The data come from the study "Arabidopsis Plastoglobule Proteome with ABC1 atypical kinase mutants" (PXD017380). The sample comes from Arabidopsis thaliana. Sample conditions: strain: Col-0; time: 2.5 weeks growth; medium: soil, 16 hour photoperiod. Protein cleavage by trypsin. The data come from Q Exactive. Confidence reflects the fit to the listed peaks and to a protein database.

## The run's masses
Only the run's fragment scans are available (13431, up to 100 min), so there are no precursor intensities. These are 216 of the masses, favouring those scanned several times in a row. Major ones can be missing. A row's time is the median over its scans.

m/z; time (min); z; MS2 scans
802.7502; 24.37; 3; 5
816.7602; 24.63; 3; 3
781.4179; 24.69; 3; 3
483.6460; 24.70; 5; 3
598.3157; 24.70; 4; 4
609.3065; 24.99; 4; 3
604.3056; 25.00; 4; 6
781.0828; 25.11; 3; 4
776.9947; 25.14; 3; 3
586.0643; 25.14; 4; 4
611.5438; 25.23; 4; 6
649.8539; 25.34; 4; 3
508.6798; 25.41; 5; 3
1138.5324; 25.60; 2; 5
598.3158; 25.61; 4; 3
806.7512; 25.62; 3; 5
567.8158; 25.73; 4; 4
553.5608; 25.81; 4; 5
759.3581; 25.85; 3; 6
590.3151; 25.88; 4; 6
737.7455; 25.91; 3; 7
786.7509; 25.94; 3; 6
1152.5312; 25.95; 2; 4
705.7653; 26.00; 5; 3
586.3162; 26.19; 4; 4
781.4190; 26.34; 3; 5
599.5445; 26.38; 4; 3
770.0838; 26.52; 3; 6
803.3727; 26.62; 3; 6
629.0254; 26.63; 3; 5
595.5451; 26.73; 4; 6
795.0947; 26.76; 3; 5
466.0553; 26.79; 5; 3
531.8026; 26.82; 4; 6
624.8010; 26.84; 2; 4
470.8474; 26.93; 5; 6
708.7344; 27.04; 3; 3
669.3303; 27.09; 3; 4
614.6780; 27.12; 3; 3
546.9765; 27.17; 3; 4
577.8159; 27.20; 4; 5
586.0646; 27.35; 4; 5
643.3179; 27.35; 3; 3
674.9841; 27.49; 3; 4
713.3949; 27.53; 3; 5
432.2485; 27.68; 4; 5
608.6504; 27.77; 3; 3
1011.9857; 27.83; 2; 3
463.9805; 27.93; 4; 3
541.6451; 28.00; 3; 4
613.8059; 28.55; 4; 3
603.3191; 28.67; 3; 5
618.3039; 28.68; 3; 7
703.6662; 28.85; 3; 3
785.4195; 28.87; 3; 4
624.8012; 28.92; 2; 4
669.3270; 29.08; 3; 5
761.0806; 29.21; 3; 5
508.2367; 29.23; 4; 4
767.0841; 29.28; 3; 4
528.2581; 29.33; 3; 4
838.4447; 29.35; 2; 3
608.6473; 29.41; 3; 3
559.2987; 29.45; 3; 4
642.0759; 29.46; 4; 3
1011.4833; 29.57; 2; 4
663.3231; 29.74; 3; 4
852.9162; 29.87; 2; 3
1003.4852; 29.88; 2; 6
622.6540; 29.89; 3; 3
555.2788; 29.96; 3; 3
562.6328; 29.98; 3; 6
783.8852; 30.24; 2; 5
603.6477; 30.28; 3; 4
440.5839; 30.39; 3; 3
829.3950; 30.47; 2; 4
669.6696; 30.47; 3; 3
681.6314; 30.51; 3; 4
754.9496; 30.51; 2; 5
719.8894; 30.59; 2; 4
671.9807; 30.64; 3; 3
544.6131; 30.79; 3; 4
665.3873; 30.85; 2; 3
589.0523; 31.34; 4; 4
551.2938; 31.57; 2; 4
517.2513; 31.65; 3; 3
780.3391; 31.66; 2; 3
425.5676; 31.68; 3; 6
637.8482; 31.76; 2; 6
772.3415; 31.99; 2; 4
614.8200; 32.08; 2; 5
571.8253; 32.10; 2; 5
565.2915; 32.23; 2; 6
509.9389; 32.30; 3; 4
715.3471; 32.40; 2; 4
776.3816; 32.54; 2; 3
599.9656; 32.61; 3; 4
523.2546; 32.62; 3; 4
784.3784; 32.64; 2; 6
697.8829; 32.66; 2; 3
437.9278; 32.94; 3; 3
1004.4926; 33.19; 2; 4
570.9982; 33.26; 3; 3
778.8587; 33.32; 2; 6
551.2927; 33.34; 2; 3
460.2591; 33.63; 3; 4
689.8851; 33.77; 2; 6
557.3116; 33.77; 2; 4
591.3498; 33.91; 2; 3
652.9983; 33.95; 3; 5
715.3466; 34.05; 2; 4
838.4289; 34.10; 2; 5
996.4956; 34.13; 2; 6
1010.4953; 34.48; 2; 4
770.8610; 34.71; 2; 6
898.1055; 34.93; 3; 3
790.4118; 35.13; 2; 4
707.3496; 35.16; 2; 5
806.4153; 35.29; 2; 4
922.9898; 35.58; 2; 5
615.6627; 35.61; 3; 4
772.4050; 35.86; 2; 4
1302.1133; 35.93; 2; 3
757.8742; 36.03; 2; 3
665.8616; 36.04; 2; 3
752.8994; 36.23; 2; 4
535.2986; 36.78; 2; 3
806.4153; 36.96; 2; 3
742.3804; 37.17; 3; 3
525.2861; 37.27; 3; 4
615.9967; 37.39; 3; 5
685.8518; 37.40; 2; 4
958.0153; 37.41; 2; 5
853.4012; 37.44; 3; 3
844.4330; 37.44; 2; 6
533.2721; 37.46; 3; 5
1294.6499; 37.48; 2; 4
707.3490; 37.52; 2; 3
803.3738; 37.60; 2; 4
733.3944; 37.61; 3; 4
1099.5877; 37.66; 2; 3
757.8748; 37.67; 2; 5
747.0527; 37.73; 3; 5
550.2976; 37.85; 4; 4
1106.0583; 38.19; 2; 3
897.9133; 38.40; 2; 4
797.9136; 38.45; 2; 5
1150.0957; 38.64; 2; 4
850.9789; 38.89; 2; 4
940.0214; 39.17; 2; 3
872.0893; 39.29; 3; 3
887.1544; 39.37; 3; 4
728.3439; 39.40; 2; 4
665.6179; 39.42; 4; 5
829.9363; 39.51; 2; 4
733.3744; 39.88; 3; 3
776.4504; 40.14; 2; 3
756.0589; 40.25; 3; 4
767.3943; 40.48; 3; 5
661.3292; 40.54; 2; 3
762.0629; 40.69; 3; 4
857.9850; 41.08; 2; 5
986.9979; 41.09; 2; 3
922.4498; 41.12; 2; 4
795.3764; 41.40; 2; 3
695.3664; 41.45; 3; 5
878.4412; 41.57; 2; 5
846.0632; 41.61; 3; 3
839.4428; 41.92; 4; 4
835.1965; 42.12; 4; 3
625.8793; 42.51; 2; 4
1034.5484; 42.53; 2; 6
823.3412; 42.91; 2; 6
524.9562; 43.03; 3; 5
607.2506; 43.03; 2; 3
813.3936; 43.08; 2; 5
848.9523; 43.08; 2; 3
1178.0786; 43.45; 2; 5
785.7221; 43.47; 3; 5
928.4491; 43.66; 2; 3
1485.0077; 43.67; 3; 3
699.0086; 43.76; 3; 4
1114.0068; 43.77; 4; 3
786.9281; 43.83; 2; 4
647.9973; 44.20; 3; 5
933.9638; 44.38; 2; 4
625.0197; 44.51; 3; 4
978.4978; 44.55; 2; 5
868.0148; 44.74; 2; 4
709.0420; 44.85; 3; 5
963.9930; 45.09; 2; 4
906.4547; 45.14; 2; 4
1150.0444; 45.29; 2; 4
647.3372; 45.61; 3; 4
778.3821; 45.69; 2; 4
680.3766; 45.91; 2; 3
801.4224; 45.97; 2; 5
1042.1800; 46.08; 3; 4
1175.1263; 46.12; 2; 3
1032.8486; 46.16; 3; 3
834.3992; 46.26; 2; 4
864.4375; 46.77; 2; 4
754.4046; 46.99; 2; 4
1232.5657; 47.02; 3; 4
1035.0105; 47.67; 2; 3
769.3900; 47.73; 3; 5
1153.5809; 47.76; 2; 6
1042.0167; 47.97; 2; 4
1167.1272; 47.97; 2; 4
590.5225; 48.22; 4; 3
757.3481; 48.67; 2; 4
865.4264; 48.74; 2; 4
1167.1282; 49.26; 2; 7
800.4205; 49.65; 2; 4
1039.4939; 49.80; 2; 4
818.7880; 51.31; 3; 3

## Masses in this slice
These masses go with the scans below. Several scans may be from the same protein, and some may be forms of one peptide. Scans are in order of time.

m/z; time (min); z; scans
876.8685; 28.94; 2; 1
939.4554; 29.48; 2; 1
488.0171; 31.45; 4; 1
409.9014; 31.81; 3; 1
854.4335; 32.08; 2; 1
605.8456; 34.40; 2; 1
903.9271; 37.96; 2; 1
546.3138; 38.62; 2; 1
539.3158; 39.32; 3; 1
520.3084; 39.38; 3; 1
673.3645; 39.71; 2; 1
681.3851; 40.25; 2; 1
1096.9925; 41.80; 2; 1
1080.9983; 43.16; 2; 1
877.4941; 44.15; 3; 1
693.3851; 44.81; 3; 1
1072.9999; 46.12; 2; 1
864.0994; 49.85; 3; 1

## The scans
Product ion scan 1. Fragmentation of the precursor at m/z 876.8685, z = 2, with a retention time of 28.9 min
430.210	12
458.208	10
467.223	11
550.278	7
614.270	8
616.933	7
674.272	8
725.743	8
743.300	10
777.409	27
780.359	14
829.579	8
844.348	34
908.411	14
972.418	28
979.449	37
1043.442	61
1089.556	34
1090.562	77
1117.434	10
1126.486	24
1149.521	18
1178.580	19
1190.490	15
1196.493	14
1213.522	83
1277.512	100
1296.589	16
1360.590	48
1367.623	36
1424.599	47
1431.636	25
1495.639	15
Peak annotations: 467.223 = y3 | 614.270 = y4 | 743.300 = y5 | 844.348 = y6 | 972.418 = y7 | 1043.442 = y8 | 1190.490 = y9 | 1277.512 = y10 | 1424.599 = y11 | 1495.639 = y12 | 780.359 = y6-CH4SO | 908.411 = y7-CH4SO | 979.449 = y8-CH4SO | 1126.486 = y9-CH4SO | 1213.522 = y10-CH4SO | 1360.590 = y11-CH4SO | 458.208 = b4-H2O
Call: EQAFSM(+15.99)AQTEM(+15.99)EYR
Confidence: 99%
Next best: -
From: Mitochondrial import inner membrane translocase subunit TIM10 (TIM10, Q9ZW33)

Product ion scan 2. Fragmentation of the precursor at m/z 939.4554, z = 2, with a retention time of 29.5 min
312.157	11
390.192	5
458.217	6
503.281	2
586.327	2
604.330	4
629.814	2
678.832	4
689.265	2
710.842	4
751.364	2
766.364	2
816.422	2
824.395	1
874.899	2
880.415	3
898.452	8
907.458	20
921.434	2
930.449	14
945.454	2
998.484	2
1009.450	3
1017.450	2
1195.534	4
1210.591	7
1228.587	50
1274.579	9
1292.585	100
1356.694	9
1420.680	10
Peak annotations: 390.192 = y3 | 503.281 = y4 | 604.330 = y5 | 751.364 = y6 | 880.415 = y7 | 1009.450 = y8 | 1195.534 = y9 | 1292.585 = y10 | 1420.680 = y11 | 710.842 = y11++ | 824.395 = y13++ | 458.217 = b4 | 586.327 = b5 | 998.484 = b8 | 1274.579 = b10 | 945.454 = y8-CH4SO | 1228.587 = y10-CH4SO | 766.364 = y12-NH3++ | 312.157 = b3-H2O | 907.458 = p-CH4SO++ | 930.449 = p-H2O++
Call: ETVQKPWEEM(+15.99)TLNEK
Confidence: 99%
Next best: -
From: Transmembrane protein (Q8LDU3)

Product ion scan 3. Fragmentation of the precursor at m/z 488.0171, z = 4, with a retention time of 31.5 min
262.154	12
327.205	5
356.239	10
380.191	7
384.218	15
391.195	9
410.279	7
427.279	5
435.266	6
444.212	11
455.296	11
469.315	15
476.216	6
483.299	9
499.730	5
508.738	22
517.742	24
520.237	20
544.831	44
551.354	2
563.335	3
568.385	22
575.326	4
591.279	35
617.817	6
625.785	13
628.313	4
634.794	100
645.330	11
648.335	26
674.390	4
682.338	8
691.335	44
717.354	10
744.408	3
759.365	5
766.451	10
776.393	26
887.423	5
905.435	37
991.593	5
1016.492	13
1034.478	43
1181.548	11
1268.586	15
Peak annotations: 262.154 = y2 | 391.195 = y3 | 520.237 = y4 | 648.335 = y5 | 776.393 = y6 | 905.435 = y7 | 1034.478 = y8 | 517.742 = y8++ | 1181.548 = y9 | 591.279 = y9++ | 1268.586 = y10 | 634.794 = y10++ | 691.335 = y11++ | 469.315 = b4 | 568.385 = b5 | 759.365 = y6-NH3 | 380.191 = y6-NH3++ | 887.423 = y7-H2O | 444.212 = y7-H2O++ | 508.738 = y8-H2O++ | 625.785 = y10-H2O++ | 682.338 = y11-H2O++ | 551.354 = b5-NH3 | 327.205 = internal NIV | 455.296 = internal KNIV
Call: IKNIVISFEEQKEESR
Confidence: 99%
Next best: -
From: Small ribosomal subunit protein uS15c (rps15, P56805)

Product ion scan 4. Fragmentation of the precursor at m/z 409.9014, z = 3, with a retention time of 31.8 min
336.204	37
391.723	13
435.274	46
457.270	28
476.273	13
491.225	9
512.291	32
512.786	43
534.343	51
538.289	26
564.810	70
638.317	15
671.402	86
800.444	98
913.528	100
Peak annotations: 435.274 = y3 | 534.343 = y4 | 671.402 = y5 | 336.204 = y5++ | 800.444 = y6 | 913.528 = y7 | 457.270 = y7++ | 564.810 = y9++ | 391.723 = y6-H2O++ | 512.291 = y8-H2O++ | 512.786 = y8-NH3++
Call: VSQLEHVFIR
Confidence: 99%
Next best: -
From: Small nuclear ribonucleoprotein SmD3a (SMD3A, Q9S7E6) (or a close relative)

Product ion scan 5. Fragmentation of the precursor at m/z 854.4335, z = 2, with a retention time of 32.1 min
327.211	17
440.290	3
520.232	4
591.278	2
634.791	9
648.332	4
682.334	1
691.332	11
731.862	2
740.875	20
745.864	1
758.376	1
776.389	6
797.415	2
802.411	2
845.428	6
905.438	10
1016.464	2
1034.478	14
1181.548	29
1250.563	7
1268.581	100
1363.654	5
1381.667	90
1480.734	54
Relative to scan 3, the neutral mass is about 241.19 Da lighter. Recurring here: scan 3's y6, y7, y8, y9, y9++, y10, y10++ and y11++.
Peak annotations: 520.232 = y4 | 648.332 = y5 | 776.389 = y6 | 905.438 = y7 | 1034.478 = y8 | 1181.548 = y9 | 591.278 = y9++ | 1268.581 = y10 | 634.791 = y10++ | 1381.667 = y11 | 691.332 = y11++ | 1480.734 = y12 | 740.875 = y12++ | 797.415 = y13++ | 440.290 = b4 | 758.376 = y6-H2O | 1016.464 = y8-H2O | 1250.563 = y10-H2O | 1363.654 = y11-H2O | 682.334 = y11-H2O++ | 731.862 = y12-H2O++ | 845.428 = p-H2O++
Call: NIVISFEEQKEESR
Confidence: 99%
Next best: -
From: Small ribosomal subunit protein uS15c (rps15, P56805)

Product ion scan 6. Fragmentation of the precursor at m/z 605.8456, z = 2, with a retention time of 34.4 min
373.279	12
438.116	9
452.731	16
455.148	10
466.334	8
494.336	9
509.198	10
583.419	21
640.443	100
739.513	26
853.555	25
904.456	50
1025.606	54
Peak annotations: 373.279 = y3 | 583.419 = y5 | 640.443 = y6 | 739.513 = y7 | 853.555 = y8 | 1025.606 = y10
Call: ANGDNVGPLLLK
Confidence: 99%
Next best: -
From: CDGSH iron-sulfur domain-containing protein NEET (NEET, Q9FLI7)

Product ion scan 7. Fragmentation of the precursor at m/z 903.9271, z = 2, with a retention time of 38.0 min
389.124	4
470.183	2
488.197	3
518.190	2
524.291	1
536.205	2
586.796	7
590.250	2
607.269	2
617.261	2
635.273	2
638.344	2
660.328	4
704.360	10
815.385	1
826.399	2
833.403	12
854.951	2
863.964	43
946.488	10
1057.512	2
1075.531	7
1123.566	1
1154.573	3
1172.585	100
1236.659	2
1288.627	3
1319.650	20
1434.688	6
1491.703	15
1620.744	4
Peak annotations: 704.360 = y6 | 833.403 = y7 | 946.488 = y8 | 1075.531 = y9 | 1172.585 = y10 | 586.796 = y10++ | 1319.650 = y11 | 660.328 = y11++ | 1434.688 = y12 | 1491.703 = y13 | 1620.744 = y14 | 488.197 = b5 | 635.273 = b6 | 815.385 = y7-H2O | 1057.512 = y9-H2O | 1154.573 = y10-H2O | 617.261 = b6-H2O
Call: VSEGDFPEIEGTEELR
Confidence: 99%
Next best: -
From: Rhodanese-like domain-containing protein 10 (STR10, Q9SR92)

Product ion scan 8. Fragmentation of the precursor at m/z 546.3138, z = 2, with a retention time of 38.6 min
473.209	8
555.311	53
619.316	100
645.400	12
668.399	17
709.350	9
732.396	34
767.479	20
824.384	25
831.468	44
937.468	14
Peak annotations: 619.316 = y5 | 732.396 = y6 | 831.468 = y7 | 555.311 = y5-CH4SO | 668.399 = y6-CH4SO | 473.209 = internal IPDM(+15.99)
Call: FLVIPDM(+15.99)LK
Confidence: 35%
Next best: anything else (prob. 65%)
From: Small nuclear ribonucleoprotein SmD3a (SMD3A, Q9S7E6), if the peptide is right

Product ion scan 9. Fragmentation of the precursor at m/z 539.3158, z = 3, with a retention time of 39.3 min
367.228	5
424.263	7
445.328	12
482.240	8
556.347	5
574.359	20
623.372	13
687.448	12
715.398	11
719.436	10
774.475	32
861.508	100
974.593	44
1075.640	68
Peak annotations: 574.359 = y4 | 687.448 = y5 | 774.475 = y6 | 861.508 = y7 | 974.593 = y8 | 1075.640 = y9 | 623.372 = y11++ | 556.347 = y4-H2O
Call: AEGLGLTLSSLEK(+57.02)LK
Confidence: 55%
Next best: AEGLGLTLSSLE(+57.02)KLK (prob. 10%); AEGLGLTLSSLEKLK(+57.02) (prob. 5%); anything else (prob. 30%)
From: Transmembrane protein, putative (DUF1118) (RIQ2, Q94F10), if the peptide is right

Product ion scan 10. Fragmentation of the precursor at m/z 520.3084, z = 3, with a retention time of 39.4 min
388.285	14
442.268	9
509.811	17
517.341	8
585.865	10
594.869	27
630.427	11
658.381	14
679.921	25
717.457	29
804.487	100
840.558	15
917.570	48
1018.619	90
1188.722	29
Peak annotations: 388.285 = y3 | 517.341 = y4 | 630.427 = y5 | 717.457 = y6 | 804.487 = y7 | 917.570 = y8 | 1018.619 = y9 | 509.811 = y9++ | 1188.722 = y11 | 594.869 = y11++ | 679.921 = y13++ | 585.865 = y11-H2O++
Call: AEGLGLTLSSLEKLK
Confidence: 99%
Next best: -
From: Transmembrane protein, putative (DUF1118) (RIQ2, Q94F10)

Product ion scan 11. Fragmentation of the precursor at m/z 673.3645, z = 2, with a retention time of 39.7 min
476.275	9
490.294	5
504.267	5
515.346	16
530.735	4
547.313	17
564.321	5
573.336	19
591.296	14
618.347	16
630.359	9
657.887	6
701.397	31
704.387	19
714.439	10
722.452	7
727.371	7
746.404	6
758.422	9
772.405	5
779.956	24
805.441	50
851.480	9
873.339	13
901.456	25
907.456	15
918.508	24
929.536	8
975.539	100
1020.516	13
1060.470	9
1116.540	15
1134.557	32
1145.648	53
Compared with scan 10, the neutral mass is about 213.19 Da lighter. Moved by the same mass, divided by the ion's charge: that scan's y7 to 591.296 (y5 here), y8 to 704.387 (y6 here), y9 to 805.441 (y7 here), y11 to 975.539 (y9 here), y13++ to 573.336 (y11++ here).
Peak annotations: 476.275 = y4 | 591.296 = y5 | 704.387 = y6 | 805.441 = y7 | 918.508 = y8 | 975.539 = y9 | 1145.648 = y11 | 573.336 = y11++ | 564.321 = y11-H2O++
Call: AEGLGLTLS(+27.99)SLEK
Confidence: 50%
Next best: AEGLGLTLSS(+27.99)LEK (prob. 35%)
From: Transmembrane protein, putative (DUF1118) (RIQ2, Q94F10)

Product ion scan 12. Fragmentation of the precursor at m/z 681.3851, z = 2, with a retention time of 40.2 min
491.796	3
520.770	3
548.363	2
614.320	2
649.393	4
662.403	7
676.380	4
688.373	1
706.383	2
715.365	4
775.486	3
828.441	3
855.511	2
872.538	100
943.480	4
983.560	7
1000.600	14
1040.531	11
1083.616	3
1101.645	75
Peak annotations: 548.363 = y4 | 662.403 = y5 | 775.486 = y6 | 872.538 = y7 | 1000.600 = y8 | 1101.645 = y9 | 855.511 = y7-NH3 | 649.393 = p-CH4SO++
Call: IM(+15.99)TQPINLIFR
Confidence: 99%
Next best: -
From: Diacylglycerol kinase (AT9943_LOCUS17115, A0A7G2F795)

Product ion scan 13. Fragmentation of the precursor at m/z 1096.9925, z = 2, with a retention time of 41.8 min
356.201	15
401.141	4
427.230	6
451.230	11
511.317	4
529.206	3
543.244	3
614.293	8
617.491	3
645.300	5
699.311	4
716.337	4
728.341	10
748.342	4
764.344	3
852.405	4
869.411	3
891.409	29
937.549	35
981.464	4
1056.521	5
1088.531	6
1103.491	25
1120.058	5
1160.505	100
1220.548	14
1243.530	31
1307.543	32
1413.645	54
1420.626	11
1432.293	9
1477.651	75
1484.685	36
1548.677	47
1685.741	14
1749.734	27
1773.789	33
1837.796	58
Peak annotations: 451.230 = y3 | 614.293 = y4 | 728.341 = y5 | 891.409 = y6 | 1103.491 = y8 | 1160.505 = y9 | 1307.543 = y10 | 1420.626 = y11 | 1477.651 = y12 | 1548.677 = y13 | 1837.796 = y15 | 427.230 = b4 | 645.300 = b5 | 716.337 = b6 | 1413.645 = y12-CH4SO | 1484.685 = y13-CH4SO | 1749.734 = y14-NH3 | 1773.789 = y15-CH4SO | 699.311 = b6-NH3 | 869.411 = b8-NH3
Call: NLQAW(+31.99)AGLM(+15.99)GPDYNYFER
Confidence: 90%
Next best: -
From: PLAT domain-containing protein 1 (PLAT1, O65660)

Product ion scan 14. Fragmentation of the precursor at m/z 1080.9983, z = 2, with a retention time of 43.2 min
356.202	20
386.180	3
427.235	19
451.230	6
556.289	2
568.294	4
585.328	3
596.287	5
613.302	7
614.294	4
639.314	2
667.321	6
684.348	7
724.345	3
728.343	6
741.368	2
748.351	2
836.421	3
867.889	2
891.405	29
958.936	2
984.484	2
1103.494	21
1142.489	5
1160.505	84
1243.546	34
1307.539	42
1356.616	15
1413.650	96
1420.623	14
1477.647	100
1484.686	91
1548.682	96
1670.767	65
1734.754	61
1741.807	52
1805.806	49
Compared with scan 13, the neutral mass is about 31.99 Da lighter. Shared peaks include scan 13's y4, y5, y6, y9, y10, y11, y12 and y13. Shifted by that mass: scan 13's b6 to 684.348, y15 to 1805.806.
Peak annotations: 451.230 = y3 | 614.294 = y4 | 728.343 = y5 | 891.405 = y6 | 1160.505 = y9 | 1307.539 = y10 | 1420.623 = y11 | 1477.647 = y12 | 1548.682 = y13 | 1734.754 = y14 | 867.889 = y14++ | 1805.806 = y15 | 427.235 = b4 | 684.348 = b6 | 741.368 = b7 | 1142.489 = y9-H2O | 1243.546 = y10-CH4SO | 1356.616 = y11-CH4SO | 1413.650 = y12-CH4SO | 1484.686 = y13-CH4SO | 1670.767 = y14-CH4SO | 1741.807 = y15-CH4SO | 596.287 = b5-NH3 | 667.321 = b6-NH3 | 724.345 = b7-NH3 | 386.180 = internal QAW
Call: NLQAWAGLM(+15.99)GPDYNYFER
Confidence: 99%
Next best: -
From: PLAT domain-containing protein 1 (PLAT1, O65660)

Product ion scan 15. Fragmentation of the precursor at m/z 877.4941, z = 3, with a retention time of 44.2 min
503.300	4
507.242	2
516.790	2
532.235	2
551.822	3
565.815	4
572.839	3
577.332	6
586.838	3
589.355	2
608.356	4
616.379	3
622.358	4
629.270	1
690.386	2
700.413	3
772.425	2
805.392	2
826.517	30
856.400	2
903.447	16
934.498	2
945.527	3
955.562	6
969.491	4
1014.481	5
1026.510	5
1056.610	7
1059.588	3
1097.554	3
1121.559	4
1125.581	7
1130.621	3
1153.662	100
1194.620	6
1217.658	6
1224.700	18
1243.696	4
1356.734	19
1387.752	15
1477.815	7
Peak annotations: 503.300 = y4 | 616.379 = y5 | 826.517 = y7 | 955.562 = y8 | 1056.610 = y9 | 1153.662 = y10 | 577.332 = y10++ | 1224.700 = y11 | 1387.752 = y12 | 700.413 = b6 | 1059.588 = b9 | 586.838 = b10++ | 1243.696 = b11 | 622.358 = b11++ | 1477.815 = b13
Call: LPVDKFPYVLAYAPTEPILVQTR
Confidence: 99%
Next best: -
From: Protein COFACTOR ASSEMBLY OF COMPLEX C SUBUNIT B CCB3, chloroplastic (CCB3, Q8RWM7)

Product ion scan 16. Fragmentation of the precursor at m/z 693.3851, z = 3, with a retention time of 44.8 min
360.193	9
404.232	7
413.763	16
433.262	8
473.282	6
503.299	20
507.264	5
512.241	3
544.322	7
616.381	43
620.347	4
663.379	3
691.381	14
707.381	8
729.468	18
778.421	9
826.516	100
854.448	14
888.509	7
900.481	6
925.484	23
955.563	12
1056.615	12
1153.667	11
Relative to scan 15, the neutral mass is about 552.33 Da lighter. Shared peaks include scan 15's y4, y5, y7, y8, y9 and y10. Shifted by that mass: that scan's b9 to 507.264 (b4 here), b11 to 691.381 (b6 here), b13 to 925.484 (b8 here).
Peak annotations: 404.232 = y3 | 503.299 = y4 | 616.381 = y5 | 729.468 = y6 | 826.516 = y7 | 413.763 = y7++ | 955.563 = y8 | 1056.615 = y9 | 1153.667 = y10 | 507.264 = b4 | 620.347 = b5 | 691.381 = b6 | 854.448 = b7 | 925.484 = b8 | 360.193 = internal PYV | 473.282 = internal PYVL | 707.381 = internal PYVLAY
Call: FPYVLAYAPTEPILVQTR
Confidence: 99%
Next best: -
From: Protein COFACTOR ASSEMBLY OF COMPLEX C SUBUNIT B CCB3, chloroplastic (CCB3, Q8RWM7)

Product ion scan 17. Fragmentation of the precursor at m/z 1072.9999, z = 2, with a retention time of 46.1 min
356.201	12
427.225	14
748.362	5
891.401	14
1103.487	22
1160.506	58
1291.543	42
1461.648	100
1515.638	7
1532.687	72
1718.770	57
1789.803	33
Against scan 14, the neutral mass is about 16.00 Da lighter. The peaks in common include that scan's y6 and y9. Moved by the same mass: scan 14's y10 to 1291.543, y12 to 1461.648, y13 to 1532.687, y14 to 1718.770, y15 to 1789.803.
Peak annotations: 891.401 = y6 | 1103.487 = y8 | 1160.506 = y9 | 1291.543 = y10 | 1461.648 = y12 | 1532.687 = y13 | 1718.770 = y14 | 1789.803 = y15
Call: NLQAWAGLMGPDYNYFER
Confidence: 90%
Next best: -
From: PLAT domain-containing protein 1 (PLAT1, O65660)

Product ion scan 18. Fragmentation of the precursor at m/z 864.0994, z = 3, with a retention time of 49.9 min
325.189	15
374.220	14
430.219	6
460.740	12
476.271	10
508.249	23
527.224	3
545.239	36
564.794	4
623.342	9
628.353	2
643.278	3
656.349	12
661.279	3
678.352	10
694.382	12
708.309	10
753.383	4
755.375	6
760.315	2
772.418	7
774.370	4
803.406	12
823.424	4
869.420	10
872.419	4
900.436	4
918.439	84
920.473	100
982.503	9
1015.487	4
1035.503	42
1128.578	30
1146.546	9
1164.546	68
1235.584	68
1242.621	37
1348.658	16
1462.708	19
Peak annotations: 476.271 = y4 | 623.342 = y5 | 694.382 = y6 | 823.424 = y7 | 920.473 = y8 | 460.740 = y8++ | 1035.503 = y9 | 1164.546 = y10 | 1235.584 = y11 | 1348.658 = y12 | 1462.708 = y13 | 656.349 = b7 | 803.406 = b8 | 918.439 = b9 | 1015.487 = b10 | 1128.578 = b11 | 1242.621 = b12 | 1146.546 = y10-H2O | 900.436 = b9-H2O | 325.189 = internal PLN | 545.239 = internal PGGAFD
Call: PLYPGGAFDPLNLAEDPEAFSELK
Confidence: 99%
Next best: -
From: Chlorophyll a-b binding protein 2.2, chloroplastic (LHCB2.2, Q9S7J7) (or a close relative)

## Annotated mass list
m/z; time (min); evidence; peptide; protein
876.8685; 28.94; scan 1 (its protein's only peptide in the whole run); EQAFSM(+15.99)AQTEM(+15.99)EYR; TIM10 (rests on one peptide)
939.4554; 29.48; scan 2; ETVQKPWEEM(+15.99)TLNEK; Transmembrane protein (Q8LDU3)
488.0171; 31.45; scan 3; IKNIVISFEEQKEESR; rps15
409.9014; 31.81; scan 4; VSQLEHVFIR; SMD3A (or a close relative)
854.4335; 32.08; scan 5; NIVISFEEQKEESR; rps15
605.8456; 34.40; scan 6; ANGDNVGPLLLK; NEET
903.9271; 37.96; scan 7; VSEGDFPEIEGTEELR; STR10
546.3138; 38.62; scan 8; FLVIPDM(+15.99)LK (only a guess); SMD3A, if the peptide is right
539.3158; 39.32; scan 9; AEGLGLTLSSLEK(+57.02)LK (uncertain); RIQ2, if the peptide is right
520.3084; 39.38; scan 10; AEGLGLTLSSLEKLK; RIQ2
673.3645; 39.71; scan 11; AEGLGLTLS(+27.99)SLEK (site uncertain); RIQ2
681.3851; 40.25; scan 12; IM(+15.99)TQPINLIFR; Diacylglycerol kinase (A0A7G2F795)
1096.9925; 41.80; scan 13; NLQAW(+31.99)AGLM(+15.99)GPDYNYFER; PLAT1
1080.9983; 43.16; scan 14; NLQAWAGLM(+15.99)GPDYNYFER; PLAT1
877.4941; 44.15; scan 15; LPVDKFPYVLAYAPTEPILVQTR; CCB3
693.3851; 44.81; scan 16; FPYVLAYAPTEPILVQTR; CCB3
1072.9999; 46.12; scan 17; NLQAWAGLMGPDYNYFER; PLAT1
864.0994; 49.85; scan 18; PLYPGGAFDPLNLAEDPEAFSELK; LHCB2.2 (or a close relative)

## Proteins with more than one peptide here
- Scans 3 and 5: 2 peptides of Small ribosomal subunit protein uS15c (rps15, P56805). These scans cover residues 2-17 of its 88 residues.
- Scans 10 and 11: 2 peptides of Transmembrane protein, putative (DUF1118) (RIQ2, Q94F10). These scans cover residues 102-116 of its 198 residues. Scan 9 may belong here too.
- Scans 15 and 16: 2 peptides of Protein COFACTOR ASSEMBLY OF COMPLEX C SUBUNIT B CCB3, chloroplastic (CCB3, Q8RWM7). These scans cover residues 109-131 of its 174 residues.